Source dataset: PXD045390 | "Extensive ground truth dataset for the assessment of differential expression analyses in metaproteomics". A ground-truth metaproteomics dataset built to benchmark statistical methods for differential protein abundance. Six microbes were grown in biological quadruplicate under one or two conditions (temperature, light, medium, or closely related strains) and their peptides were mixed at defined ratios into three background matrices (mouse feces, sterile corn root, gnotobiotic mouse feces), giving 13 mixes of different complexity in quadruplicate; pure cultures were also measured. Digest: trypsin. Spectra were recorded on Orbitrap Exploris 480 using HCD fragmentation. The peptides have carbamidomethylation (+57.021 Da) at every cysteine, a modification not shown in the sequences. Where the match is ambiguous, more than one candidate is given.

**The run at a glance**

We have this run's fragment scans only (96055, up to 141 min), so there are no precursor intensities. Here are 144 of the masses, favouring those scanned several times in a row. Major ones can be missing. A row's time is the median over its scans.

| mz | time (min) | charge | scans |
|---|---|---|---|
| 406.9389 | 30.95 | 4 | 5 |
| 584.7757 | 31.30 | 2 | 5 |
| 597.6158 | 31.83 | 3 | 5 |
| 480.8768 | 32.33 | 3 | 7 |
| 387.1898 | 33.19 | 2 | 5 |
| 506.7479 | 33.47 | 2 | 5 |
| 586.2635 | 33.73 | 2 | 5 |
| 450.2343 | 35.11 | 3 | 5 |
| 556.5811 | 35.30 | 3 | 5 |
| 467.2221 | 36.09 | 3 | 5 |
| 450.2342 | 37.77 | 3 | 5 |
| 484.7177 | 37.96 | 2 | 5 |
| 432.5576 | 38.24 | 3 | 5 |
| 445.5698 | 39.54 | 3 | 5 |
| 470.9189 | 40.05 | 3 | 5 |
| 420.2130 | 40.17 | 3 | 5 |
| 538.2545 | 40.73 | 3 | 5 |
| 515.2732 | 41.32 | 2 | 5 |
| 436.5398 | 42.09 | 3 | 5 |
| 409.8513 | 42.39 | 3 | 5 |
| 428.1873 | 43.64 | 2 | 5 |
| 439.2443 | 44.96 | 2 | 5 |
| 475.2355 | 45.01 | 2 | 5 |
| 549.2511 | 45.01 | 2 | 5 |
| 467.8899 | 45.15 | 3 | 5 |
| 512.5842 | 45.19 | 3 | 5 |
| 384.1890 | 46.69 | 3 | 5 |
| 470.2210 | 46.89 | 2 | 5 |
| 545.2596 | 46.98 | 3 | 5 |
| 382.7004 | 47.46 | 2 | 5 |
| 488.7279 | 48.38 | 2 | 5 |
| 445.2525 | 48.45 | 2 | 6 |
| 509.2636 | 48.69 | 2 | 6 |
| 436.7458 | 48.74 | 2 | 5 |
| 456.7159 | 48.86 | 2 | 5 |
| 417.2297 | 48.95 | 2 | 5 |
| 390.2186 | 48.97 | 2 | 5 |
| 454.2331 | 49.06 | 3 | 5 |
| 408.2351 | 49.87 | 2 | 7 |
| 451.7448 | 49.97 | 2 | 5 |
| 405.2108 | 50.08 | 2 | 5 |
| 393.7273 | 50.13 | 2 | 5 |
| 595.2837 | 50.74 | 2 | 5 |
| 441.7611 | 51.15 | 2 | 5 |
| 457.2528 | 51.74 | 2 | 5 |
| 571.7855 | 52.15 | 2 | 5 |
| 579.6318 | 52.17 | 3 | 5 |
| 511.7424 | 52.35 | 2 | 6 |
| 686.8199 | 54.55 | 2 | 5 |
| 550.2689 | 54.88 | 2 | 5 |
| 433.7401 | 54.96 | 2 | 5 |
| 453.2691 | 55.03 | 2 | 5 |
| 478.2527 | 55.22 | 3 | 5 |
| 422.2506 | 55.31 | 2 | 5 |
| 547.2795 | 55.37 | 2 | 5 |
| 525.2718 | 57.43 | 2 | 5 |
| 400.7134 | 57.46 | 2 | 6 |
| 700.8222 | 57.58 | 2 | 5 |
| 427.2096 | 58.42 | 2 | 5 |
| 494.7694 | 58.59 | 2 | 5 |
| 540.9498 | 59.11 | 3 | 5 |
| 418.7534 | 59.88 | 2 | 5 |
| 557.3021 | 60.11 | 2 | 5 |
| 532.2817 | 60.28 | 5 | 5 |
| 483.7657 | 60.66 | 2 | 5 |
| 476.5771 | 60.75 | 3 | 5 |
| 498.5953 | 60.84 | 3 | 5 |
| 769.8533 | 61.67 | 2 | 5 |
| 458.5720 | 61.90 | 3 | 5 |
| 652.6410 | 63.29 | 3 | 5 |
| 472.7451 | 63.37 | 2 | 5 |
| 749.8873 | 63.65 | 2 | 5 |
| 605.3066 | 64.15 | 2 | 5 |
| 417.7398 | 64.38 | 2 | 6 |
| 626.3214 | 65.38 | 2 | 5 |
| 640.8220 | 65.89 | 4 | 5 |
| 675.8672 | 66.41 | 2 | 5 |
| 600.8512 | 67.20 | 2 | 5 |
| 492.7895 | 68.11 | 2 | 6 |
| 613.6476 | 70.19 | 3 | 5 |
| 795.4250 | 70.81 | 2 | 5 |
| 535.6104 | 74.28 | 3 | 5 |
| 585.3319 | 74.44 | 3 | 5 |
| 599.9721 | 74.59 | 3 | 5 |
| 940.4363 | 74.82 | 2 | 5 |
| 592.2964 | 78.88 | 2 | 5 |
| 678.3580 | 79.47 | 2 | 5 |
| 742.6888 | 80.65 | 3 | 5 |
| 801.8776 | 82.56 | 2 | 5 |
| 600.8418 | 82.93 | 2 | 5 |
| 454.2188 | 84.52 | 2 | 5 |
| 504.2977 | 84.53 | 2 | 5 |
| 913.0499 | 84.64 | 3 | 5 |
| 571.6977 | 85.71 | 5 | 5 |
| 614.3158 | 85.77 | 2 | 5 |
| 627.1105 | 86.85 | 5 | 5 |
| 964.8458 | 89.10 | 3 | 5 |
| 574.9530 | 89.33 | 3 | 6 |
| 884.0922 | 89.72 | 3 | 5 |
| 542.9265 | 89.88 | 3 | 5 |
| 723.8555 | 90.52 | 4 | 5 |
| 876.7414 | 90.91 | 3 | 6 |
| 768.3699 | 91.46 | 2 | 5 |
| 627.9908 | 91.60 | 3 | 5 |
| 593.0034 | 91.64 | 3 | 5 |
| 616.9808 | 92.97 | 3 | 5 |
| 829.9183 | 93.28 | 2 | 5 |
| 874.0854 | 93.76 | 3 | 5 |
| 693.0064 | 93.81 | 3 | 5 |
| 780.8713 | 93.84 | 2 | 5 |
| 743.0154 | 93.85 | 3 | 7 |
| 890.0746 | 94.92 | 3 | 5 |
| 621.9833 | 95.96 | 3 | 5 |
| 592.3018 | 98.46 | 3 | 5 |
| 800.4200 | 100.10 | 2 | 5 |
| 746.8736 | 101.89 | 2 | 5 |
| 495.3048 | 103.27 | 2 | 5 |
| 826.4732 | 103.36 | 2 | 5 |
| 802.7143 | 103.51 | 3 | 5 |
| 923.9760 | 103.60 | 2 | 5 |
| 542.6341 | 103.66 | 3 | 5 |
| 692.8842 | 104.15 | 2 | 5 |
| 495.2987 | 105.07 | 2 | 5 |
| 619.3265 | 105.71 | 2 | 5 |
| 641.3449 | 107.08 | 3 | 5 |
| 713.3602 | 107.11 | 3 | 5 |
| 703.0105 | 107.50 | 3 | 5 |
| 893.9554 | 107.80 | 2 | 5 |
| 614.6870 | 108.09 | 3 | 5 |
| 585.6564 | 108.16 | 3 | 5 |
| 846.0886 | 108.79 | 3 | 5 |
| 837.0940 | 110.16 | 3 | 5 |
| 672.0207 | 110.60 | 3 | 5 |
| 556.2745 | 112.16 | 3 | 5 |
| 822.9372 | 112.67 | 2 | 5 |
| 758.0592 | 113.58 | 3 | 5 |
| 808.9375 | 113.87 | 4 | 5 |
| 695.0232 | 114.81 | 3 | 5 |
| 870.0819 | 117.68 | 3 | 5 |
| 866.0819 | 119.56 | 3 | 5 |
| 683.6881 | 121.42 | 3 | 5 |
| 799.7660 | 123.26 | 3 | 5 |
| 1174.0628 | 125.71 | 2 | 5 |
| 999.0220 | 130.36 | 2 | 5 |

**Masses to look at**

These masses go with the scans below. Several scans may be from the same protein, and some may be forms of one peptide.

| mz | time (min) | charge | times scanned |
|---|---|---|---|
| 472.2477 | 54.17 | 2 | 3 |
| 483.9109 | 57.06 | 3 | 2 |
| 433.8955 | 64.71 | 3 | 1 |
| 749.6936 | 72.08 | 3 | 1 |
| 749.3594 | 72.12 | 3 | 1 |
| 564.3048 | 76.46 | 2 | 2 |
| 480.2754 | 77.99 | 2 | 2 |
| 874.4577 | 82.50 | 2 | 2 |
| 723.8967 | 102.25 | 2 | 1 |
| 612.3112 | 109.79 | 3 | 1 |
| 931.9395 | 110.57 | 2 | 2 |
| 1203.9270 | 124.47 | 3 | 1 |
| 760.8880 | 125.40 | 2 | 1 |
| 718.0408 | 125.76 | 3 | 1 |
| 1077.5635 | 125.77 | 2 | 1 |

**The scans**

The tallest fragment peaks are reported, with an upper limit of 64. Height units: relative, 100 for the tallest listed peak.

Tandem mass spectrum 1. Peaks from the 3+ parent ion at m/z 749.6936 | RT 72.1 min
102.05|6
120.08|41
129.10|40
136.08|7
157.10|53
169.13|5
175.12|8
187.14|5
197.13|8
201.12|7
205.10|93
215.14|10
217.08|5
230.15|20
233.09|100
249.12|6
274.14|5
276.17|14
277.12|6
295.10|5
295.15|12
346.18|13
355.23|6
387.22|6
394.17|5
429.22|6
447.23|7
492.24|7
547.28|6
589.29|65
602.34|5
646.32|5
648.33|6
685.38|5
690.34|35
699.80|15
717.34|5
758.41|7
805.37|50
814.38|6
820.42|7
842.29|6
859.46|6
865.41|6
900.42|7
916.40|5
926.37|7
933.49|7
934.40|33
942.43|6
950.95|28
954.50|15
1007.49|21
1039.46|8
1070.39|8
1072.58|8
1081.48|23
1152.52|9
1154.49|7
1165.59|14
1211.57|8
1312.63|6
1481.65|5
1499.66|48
Annotated peaks:
175.12,y1
276.17,y2
492.24,y4
589.29,y5
295.15,y5^2
690.34,y6
805.37,y7
934.40,y8
1081.48,y9
1152.52,y10
1499.66,y13
814.38,y14^2
900.42,y16^2
950.95,y17^2
1007.49,y18^2
233.09,b2
346.18,b3
447.23,b4
1165.59,b11
916.40,y8-18
1481.65,y13-18
942.43,y17-17^2
429.22,b4-18
205.10,a2
187.14,int IT-28
197.13,int IT-18
215.14,int IT
217.08,int DT
230.15,int TK
249.12,int FE-28
274.14,int TAT
277.12,int FE
387.22,int ITAT
102.05,imm(E)
120.08,imm(F)
136.08,imm(Y)
Possible sequences:
  TMITATKPSYAFEDTPSETR selected as M+1 (prob. 99%)

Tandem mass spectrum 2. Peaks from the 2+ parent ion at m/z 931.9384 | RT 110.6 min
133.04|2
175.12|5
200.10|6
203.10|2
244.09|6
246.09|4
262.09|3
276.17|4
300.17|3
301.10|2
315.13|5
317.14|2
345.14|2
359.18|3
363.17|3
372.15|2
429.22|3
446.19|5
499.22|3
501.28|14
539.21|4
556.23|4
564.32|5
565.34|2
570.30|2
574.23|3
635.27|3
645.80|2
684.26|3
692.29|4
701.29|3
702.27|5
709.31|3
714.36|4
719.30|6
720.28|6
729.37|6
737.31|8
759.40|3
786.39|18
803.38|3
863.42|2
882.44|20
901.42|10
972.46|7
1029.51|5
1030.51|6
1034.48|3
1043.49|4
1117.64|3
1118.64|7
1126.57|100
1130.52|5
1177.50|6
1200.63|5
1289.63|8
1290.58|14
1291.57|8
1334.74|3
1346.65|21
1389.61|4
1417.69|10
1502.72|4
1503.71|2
Annotated peaks:
175.12,y1
276.17,y2
570.30,y4
714.36,y6
882.44,y8
1029.51,y9
1126.57,y10
1289.63,y11
1346.65,y12
1417.69,y13
203.10,b2
317.14,b3
446.19,b4
737.31,b7
499.22,b5-18
556.23,b6-18
719.30,b7-18
720.28,b7-17
244.09,int NE
315.13,int NEA
345.14,int TNE
363.17,int AGSF
372.15,int NEAG
1030.51,y9 isotope
Possible sequences:
  TTNEAGYPFPAGSFFTR (prob. 99%)
Probable second peptide in the scan: NM[Oxidation]ITGAAQMDGAILVCSAADGPMPQTR, 3+, precursor 931.43. Ions: b2 262.09, y4 501.28, y6 729.37, y7 786.39, y8 901.42, y9 972.46, y10 1043.49, y11 1130.52, b12 1177.50, b13 1290.58, b15 1502.72

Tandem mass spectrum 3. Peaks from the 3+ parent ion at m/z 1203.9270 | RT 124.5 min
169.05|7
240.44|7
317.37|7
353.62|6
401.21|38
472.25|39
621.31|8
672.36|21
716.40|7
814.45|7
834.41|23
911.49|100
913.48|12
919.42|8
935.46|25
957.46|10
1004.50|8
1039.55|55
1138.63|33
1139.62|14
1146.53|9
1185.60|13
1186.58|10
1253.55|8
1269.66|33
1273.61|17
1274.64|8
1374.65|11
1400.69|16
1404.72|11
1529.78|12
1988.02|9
Annotated peaks:
401.21,y3
472.25,y4
672.36,y6
814.45,y8
911.49,y9
1039.55,y10
1138.63,y11
1269.66,y12
1400.69,y13
621.31,b5
834.41,b7
935.46,b8
1374.65,b13
1186.58,y23-18^2
Possible sequences:
  LWSAYNVTPEGGVSSELFAAQMMVQPAATVAPER selected as M+2 (prob. 90%)

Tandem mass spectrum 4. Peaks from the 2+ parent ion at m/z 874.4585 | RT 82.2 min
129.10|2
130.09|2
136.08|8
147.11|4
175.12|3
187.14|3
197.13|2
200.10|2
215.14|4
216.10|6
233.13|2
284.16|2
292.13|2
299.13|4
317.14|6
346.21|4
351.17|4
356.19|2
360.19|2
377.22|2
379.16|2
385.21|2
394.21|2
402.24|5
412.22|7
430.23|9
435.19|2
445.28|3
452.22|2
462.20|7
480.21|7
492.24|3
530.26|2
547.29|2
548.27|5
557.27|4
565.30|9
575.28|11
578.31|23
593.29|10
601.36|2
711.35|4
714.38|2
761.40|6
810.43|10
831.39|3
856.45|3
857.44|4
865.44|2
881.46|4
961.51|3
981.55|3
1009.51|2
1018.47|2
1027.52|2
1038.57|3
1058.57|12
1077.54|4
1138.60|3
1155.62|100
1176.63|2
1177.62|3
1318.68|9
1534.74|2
Annotated peaks:
147.11,y1
346.21,y3
445.28,y4
601.36,y6
761.40,y7
961.51,y9
1058.57,y10
1155.62,y11
578.31,y11^2
1318.68,y12
215.14,b2
430.23,b5
593.29,b6
129.10,y1-18
130.09,y1-17
1138.60,y11-17
197.13,b2-18
284.16,b3-18
412.22,b5-18
575.28,b6-18
187.14,a2
402.24,a5
565.30,a6
865.44,parent-18^2
200.10,int AQ
216.10,int SGA
292.13,int GAY
317.14,int TSGA
379.16,int SGAY
136.08,imm(Y)
Possible sequences:
  LTSGAYPPSICGVVAQK (prob. 99%)

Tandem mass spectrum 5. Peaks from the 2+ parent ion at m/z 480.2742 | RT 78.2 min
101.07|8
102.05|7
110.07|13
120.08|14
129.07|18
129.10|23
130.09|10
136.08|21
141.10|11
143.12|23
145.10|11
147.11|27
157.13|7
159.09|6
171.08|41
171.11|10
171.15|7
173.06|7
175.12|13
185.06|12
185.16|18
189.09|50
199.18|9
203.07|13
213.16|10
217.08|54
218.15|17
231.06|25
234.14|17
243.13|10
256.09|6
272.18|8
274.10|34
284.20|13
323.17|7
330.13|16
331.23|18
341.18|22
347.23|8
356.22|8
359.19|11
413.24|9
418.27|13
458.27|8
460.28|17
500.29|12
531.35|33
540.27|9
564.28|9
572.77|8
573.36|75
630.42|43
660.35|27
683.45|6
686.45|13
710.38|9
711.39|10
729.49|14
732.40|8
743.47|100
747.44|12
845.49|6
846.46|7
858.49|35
Annotated peaks:
147.11,y1
218.15,y2
331.23,y3
460.28,y4
573.36,y5
686.45,y6
743.47,y7
858.49,y8
217.08,b2
274.10,b3
129.10,y1-18
130.09,y1-17
256.09,b3-18
189.09,a2
284.20,int GIL
356.22,int ILE
413.24,int GILE
102.05,imm(E)
Possible sequences:
  TDGILELAK (prob. 99%)
Probable second peptide in the scan: DDVVLAISK, 2+, precursor 480.28. Ions: b2 231.06, y2 234.14, b3 330.13, y3 347.23, y4 418.27, y5 531.35, y6 630.42, y7 729.49

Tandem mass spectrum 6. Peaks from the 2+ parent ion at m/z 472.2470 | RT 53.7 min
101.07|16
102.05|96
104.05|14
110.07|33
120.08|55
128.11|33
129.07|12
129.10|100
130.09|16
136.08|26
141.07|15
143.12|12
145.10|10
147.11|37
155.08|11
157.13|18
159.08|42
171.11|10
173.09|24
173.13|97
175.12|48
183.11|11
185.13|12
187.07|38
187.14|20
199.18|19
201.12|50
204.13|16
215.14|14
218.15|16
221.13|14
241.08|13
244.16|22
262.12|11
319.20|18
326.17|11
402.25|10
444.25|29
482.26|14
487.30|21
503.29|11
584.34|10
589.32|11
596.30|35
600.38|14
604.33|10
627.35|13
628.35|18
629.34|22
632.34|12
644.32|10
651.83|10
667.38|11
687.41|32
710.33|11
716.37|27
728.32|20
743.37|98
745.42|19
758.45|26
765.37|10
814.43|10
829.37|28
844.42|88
Annotated peaks:
147.11,y1
218.15,y2
319.20,y3
482.26,y4
596.30,y5
743.37,y6
844.42,y7
201.12,b2
129.10,y1-18
130.09,y1-17
183.11,b2-18
173.13,a2
120.08,imm(F)
136.08,imm(Y)
Possible sequences:
  VTFNYTAK (prob. 99%)

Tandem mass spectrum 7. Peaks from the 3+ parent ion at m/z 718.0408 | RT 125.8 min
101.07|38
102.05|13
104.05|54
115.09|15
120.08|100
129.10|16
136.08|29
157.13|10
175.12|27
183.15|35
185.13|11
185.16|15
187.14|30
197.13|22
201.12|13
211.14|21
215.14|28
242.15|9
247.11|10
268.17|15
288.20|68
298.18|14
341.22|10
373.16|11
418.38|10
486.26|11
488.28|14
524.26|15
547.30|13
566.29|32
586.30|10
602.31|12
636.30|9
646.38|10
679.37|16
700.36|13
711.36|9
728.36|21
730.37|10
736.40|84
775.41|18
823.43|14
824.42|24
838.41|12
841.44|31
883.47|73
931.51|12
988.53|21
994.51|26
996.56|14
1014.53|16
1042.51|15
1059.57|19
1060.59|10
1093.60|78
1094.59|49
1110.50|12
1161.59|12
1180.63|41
Annotated peaks:
175.12,y1
288.20,y2
566.29,y4
679.37,y5
736.40,y6
883.47,y7
996.56,y8
1093.60,y9
547.30,y9^2
1180.63,y10
215.14,b2
486.26,b5
728.36,b8
841.44,b9
197.13,b2-18
268.17,b3-18
823.43,b9-18
824.42,b9-17
187.14,a2
700.36,a8
183.15,int PL-28
211.14,int PL
298.18,int SPL
102.05,imm(E)
104.05,imm(M)
120.08,imm(F)
136.08,imm(Y)
Possible sequences:
  LTAAEAGNLMSPLFGIYDLR (prob. 99%)

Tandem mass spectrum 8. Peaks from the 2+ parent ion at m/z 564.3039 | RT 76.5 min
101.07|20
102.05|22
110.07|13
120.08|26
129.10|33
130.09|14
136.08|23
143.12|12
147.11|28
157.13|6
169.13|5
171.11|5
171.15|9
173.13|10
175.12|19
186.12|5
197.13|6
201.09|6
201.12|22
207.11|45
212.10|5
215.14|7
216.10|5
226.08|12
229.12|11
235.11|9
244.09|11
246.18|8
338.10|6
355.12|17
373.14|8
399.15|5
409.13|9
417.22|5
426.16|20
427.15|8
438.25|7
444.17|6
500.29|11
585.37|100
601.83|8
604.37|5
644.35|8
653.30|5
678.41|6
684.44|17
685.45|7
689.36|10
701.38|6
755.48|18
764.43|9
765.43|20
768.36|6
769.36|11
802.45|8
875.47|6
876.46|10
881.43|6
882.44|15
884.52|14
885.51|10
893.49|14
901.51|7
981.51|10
Annotated peaks:
175.12,y1
585.37,y5
684.44,y6
755.48,y7
884.52,y8
244.09,b2
373.14,b3
444.17,b4
226.08,b2-18
355.12,b3-18
426.16,b4-18
427.15,b4-17
102.05,a1
216.10,a2
Possible sequences:
  ENEAVPSLLR (prob. 99%)

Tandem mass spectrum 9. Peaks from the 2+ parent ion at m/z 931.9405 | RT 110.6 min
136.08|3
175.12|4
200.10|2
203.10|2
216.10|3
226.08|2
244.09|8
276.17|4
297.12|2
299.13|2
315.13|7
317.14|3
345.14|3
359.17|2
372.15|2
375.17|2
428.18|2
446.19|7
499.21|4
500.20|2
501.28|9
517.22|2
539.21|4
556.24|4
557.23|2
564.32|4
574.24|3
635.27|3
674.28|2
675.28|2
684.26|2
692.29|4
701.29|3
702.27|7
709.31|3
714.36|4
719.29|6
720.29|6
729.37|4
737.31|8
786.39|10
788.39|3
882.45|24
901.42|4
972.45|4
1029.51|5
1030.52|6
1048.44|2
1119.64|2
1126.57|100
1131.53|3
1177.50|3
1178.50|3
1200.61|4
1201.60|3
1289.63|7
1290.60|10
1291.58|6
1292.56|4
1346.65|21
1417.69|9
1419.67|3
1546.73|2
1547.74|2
The same precursor as scan 2 and at about the same time. Shared peaks include scan 2's y2, y6, y8, y9, y10, y11, y12 and y13.
Annotated peaks:
175.12,y1
276.17,y2
714.36,y6
882.45,y8
1029.51,y9
1126.57,y10
1289.63,y11
1346.65,y12
1417.69,y13
1546.73,y14
203.10,b2
317.14,b3
446.19,b4
517.22,b5
574.24,b6
737.31,b7
299.13,b3-18
428.18,b4-18
499.21,b5-18
500.20,b5-17
556.24,b6-18
719.29,b7-18
720.29,b7-17
709.31,a7
216.10,int TN
226.08,int NE-18
244.09,int NE
297.12,int NEA-18
315.13,int NEA
345.14,int TNE
372.15,int NEAG
136.08,imm(Y)
1030.52,y9 isotope
1547.74,y14 isotope
Possible sequences:
  TTNEAGYPFPAGSFFTR (prob. 99%)
Probable second peptide in the scan: NM[Oxidation]ITGAAQMDGAILVCSAADGPMPQTR, 3+, precursor 931.43. Ions: b3 375.17, y4 501.28, y6 729.37, y7 786.39, y8 901.42, y9 972.45, b12 1177.50

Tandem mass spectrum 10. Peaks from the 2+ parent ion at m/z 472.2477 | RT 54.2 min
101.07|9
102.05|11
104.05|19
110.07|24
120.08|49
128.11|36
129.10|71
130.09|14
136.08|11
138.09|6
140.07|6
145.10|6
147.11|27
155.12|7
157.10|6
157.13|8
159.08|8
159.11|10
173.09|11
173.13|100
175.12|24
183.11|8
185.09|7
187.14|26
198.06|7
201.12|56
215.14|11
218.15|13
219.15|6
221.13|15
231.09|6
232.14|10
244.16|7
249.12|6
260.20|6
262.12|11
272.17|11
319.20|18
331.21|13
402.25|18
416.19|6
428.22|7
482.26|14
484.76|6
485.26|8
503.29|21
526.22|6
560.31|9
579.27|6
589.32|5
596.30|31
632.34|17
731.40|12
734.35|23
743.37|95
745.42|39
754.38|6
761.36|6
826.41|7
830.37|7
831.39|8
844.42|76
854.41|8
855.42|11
The same precursor as scan 6 and at about the same time. Recurring here: that scan's b2, y1, y2, y3, y4, y5, y6 and y7.
Annotated peaks:
147.11,y1
218.15,y2
319.20,y3
482.26,y4
596.30,y5
743.37,y6
844.42,y7
201.12,b2
129.10,y1-18
130.09,y1-17
826.41,y7-18
183.11,b2-18
173.13,a2
145.10,int TA-28
173.09,int TA
221.13,int TF-28
249.12,int TF
262.12,int FN
120.08,imm(F)
136.08,imm(Y)
Possible sequences:
  VTFNYTAK (prob. 99%)

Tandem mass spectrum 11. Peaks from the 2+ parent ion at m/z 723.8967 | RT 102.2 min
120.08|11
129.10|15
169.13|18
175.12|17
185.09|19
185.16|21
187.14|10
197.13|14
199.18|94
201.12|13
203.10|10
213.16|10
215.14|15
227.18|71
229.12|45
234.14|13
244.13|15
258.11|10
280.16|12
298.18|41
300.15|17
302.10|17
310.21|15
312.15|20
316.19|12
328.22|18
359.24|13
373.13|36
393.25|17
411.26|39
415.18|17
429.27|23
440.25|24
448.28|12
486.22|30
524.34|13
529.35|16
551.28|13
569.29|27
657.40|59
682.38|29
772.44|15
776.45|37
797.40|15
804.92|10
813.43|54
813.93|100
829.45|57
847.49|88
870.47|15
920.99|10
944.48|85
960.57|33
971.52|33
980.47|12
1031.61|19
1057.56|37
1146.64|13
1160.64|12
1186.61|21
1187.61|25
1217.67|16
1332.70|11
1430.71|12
Annotated peaks:
234.14,y2
448.28,y4
776.45,y7
847.49,y8
960.57,y9
1031.61,y10
1146.64,y11
1217.67,y12
1332.70,y13
229.12,b2
300.15,b3
415.18,b4
486.22,b5
129.10,y1-18
201.12,a2
258.11,int ADA
302.10,int DAD
310.21,int LTL-18
328.22,int LTL
373.13,int DADA
Possible sequences:
  IDADAIASQLTLSK selected as M+1 (prob. 99%)

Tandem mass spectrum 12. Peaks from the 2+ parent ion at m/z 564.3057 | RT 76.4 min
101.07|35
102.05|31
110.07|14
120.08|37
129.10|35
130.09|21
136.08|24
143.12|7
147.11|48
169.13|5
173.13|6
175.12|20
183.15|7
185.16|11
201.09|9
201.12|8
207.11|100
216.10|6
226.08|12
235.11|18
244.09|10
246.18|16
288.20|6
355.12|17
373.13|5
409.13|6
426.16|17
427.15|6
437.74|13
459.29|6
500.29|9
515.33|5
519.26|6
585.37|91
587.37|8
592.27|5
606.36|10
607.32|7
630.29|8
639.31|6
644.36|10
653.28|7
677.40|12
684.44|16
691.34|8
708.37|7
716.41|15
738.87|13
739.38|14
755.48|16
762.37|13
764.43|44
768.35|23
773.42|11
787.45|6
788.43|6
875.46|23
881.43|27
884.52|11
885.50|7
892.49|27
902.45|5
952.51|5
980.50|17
Same precursor as scan 8 and at about the same time. Shared peaks include scan 8's b2, b3, y1, y5, y6, y7 and y8.
Annotated peaks:
175.12,y1
288.20,y2
585.37,y5
684.44,y6
755.48,y7
884.52,y8
244.09,b2
373.13,b3
226.08,b2-18
355.12,b3-18
426.16,b4-18
427.15,b4-17
102.05,a1
216.10,a2
Possible sequences:
  ENEAVPSLLR (prob. 99%)

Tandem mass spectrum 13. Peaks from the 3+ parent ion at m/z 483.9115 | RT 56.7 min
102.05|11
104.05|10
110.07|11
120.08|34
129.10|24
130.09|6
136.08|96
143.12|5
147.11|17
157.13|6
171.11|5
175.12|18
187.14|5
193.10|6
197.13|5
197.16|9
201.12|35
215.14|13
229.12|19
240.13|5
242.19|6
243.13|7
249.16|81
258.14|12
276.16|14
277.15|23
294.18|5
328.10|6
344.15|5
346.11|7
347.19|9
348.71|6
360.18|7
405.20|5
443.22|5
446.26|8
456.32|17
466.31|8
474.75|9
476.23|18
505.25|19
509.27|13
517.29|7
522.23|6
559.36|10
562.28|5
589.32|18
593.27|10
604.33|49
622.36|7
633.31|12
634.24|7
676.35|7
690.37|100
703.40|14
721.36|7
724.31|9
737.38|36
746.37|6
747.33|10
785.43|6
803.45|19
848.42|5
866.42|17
Annotated peaks: nothing assigned
Possible sequences: unassigned

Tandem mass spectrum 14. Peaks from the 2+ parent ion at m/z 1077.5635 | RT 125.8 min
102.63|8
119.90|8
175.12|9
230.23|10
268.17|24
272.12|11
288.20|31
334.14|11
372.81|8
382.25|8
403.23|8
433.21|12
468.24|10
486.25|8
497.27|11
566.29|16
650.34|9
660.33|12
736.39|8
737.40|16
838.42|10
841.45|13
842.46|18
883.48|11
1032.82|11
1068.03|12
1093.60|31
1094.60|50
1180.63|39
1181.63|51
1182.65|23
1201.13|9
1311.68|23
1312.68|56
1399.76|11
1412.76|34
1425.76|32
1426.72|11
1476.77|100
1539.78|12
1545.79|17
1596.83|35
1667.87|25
Annotated peaks:
175.12,y1
288.20,y2
403.23,y3
566.29,y4
736.39,y6
883.48,y7
1093.60,y9
1180.63,y10
1311.68,y11
1539.78,y13
1596.83,y14
1667.87,y15
486.25,b5
268.17,b3-18
468.24,b5-18
1068.03,parent-18^2
272.12,int AAE
737.40,y6 isotope
1181.63,y10 isotope
Possible sequences:
  LTAAEAGN[Deamidated]LMSPLFGIYDLR selected as M+1 (prob. 85%)
  LTAAEAGNLMSPLFGIYDLR selected as M+2 (prob. 5%)

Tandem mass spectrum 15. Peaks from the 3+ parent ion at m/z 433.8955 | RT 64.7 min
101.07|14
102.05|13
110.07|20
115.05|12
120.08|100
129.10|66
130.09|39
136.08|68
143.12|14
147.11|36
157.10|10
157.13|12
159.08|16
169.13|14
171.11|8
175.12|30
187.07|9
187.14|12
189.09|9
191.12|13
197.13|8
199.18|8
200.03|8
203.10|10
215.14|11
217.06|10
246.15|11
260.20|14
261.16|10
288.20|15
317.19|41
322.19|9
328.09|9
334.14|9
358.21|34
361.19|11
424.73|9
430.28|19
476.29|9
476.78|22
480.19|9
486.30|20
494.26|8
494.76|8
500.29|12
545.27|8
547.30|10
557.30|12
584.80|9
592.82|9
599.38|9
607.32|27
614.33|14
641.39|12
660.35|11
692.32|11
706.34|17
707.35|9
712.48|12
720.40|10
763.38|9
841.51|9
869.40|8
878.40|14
Annotated peaks:
175.12,y1
246.15,y2
317.19,y3
430.28,y4
706.34,b6
869.40,b7
102.05,imm(E)
136.08,imm(Y)
Possible sequences:
  KEYLGDYLAAR selected as M+1 (prob. 75%)

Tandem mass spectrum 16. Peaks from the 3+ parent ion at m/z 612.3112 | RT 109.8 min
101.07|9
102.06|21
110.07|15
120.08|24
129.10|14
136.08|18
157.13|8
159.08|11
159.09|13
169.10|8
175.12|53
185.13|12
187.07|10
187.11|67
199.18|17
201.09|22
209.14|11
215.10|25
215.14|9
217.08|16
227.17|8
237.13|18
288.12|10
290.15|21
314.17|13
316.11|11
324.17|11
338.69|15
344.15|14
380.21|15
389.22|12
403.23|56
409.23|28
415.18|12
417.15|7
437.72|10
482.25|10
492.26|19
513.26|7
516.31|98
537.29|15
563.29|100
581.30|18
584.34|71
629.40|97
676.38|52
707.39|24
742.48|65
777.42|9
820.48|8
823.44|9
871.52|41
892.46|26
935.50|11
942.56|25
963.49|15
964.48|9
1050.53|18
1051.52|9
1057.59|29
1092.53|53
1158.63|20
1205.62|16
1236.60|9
Annotated peaks:
175.12,y1
409.23,y3
537.29,y4
707.39,y6
820.48,y7
935.50,y8
1050.53,y9
1236.60,y10
215.10,b2
344.15,b3
415.18,b4
187.11,a2
314.17,int EAL
101.07,imm(Q)
102.06,imm(E)
110.07,imm(H)
159.09,imm(W)
Possible sequences:
  DVEALAWDDLGIQPHR (prob. 99%)
Probable second peptide in the scan: HVSPAALTDAELILIDR, 3+, precursor 612.01. Ions: b2 237.13, y2 290.15, b3 324.17, y3 403.23, b5 492.26, y4 516.31, b6 563.29, y5 629.40, b7 676.38, y6 742.48, y7 871.52, b9 892.46, y8 942.56, b10 963.49, y9 1057.59, b11 1092.53, y10 1158.63, b12 1205.62

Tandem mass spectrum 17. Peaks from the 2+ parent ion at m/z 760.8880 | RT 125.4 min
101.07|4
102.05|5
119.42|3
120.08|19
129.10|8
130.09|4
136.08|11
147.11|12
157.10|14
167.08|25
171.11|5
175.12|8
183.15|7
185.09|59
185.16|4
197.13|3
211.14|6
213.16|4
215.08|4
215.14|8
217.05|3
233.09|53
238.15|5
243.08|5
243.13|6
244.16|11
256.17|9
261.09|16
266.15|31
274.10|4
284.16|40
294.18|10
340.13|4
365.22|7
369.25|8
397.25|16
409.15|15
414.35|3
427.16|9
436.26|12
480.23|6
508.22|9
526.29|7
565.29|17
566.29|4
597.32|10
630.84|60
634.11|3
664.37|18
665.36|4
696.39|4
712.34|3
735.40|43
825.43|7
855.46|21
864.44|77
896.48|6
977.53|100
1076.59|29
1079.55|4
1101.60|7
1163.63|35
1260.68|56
Annotated peaks:
147.11,y1
294.18,y2
365.22,y3
436.26,y4
565.29,y5
664.37,y6
735.40,y7
864.44,y8
977.53,y9
1076.59,y10
1163.63,y11
1260.68,y12
630.84,y12^2
261.09,b2
129.10,y1-18
130.09,y1-17
243.08,b2-18
340.13,b3-18
427.16,b4-18
102.05,a1
233.09,a2
157.10,int PS-28
167.08,int PS-18
171.11,int AV
185.09,int PS
185.16,int VL-28
213.16,int VL
215.14,int LE-28
243.13,int LE
266.15,int PSV-18
284.16,int PSV
397.25,int PSVL
597.32,int PSVLEA
120.08,imm(F)
Possible sequences:
  EMPSVLEAVEAAFK (prob. 99%)

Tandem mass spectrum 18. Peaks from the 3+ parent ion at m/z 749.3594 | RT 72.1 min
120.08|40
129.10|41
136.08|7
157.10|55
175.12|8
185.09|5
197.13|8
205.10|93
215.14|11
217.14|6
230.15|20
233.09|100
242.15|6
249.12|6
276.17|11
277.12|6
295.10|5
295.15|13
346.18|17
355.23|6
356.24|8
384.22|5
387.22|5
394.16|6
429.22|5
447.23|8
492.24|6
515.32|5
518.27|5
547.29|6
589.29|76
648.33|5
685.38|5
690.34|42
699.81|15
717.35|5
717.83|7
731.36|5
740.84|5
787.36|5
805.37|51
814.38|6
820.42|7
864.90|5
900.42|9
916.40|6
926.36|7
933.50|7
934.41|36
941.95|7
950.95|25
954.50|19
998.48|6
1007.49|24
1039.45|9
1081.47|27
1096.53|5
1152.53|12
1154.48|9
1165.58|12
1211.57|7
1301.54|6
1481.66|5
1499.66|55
Annotated peaks:
175.12,y1
276.17,y2
492.24,y4
589.29,y5
295.15,y5^2
690.34,y6
805.37,y7
934.41,y8
1081.47,y9
1499.66,y13
814.38,y14^2
864.90,y15^2
900.42,y16^2
950.95,y17^2
1007.49,y18^2
233.09,b2
346.18,b3
447.23,b4
518.27,b5
1165.58,b11
787.36,y7-18
916.40,y8-18
1481.66,y13-18
941.95,y17-18^2
998.48,y18-18^2
429.22,b4-18
205.10,a2
157.10,int PS-28
185.09,int PS
197.13,int IT-18
215.14,int IT
230.15,int TK
249.12,int FE-28
277.12,int FE
387.22,int ITAT
120.08,imm(F)
136.08,imm(Y)
Possible sequences:
  TMITATKPSYAFEDTPSETR (prob. 99%)

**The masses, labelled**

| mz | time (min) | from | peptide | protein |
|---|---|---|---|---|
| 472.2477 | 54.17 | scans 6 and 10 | VTFNYTAK | Hydrolase (Q1M616) |
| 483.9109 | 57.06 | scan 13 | unknown | - |
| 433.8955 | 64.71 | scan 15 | KEYLGDYLAAR selected as M+1 (uncertain) | Uncharacterized protein (Q1M9K1), if the peptide is right |
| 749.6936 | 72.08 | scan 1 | TMITATKPSYAFEDTPSETR selected as M+1 | Uncharacterized protein (Q1M9K1) |
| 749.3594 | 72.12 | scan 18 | TMITATKPSYAFEDTPSETR | Uncharacterized protein (Q1M9K1) |
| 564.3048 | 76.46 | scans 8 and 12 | ENEAVPSLLR | Uncharacterized protein (Q1M9K1) |
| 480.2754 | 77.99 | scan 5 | TDGILELAK | Uncharacterized protein (Q1M9K1) |
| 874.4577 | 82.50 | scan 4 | LTSGAYPPSICGVVAQK | Hydrolase (Q1M616) |
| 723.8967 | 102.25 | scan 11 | IDADAIASQLTLSK selected as M+1 | Uncharacterized protein (Q1M9K1) |
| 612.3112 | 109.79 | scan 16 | DVEALAWDDLGIQPHR | Uncharacterized protein (Q1M9K1) |
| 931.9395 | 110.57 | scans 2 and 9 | TTNEAGYPFPAGSFFTR | Uncharacterized protein (Q1M9K1) |
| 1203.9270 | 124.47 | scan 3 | LWSAYNVTPEGGVSSELFAAQMMVQPAATVAPER selected as M+2 | Uncharacterized protein (Q1M9K1) |
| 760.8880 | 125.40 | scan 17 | EMPSVLEAVEAAFK | Uncharacterized protein (Q1M9K1) |
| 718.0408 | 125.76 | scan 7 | LTAAEAGNLMSPLFGIYDLR | Uncharacterized protein (Q1M9K1) |
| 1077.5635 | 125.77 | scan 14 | LTAAEAGN[Deamidated]LMSPLFGIYDLR selected as M+1 | Uncharacterized protein (Q1M9K1) |

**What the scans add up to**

- Scans 1, 2, 3, 5, 7, 8, 9, 11, 12, 14, 16, 17 and 18: 9 peptides of Uncharacterized protein (pRL80005, Q1M9K1, Rhizobium johnstonii). These scans cover residues 60-75, 185-204, 212-228, 339-386, 396-405, 415-423, 433-446 and 465-484 of its 533 residues. Scan 15 may belong here too.
- Scans 4, 6 and 10: 2 peptides of Hydrolase (pRL110370, Q1M616, Rhizobium johnstonii). These scans cover residues 47-54 and 86-102 of its 278 residues.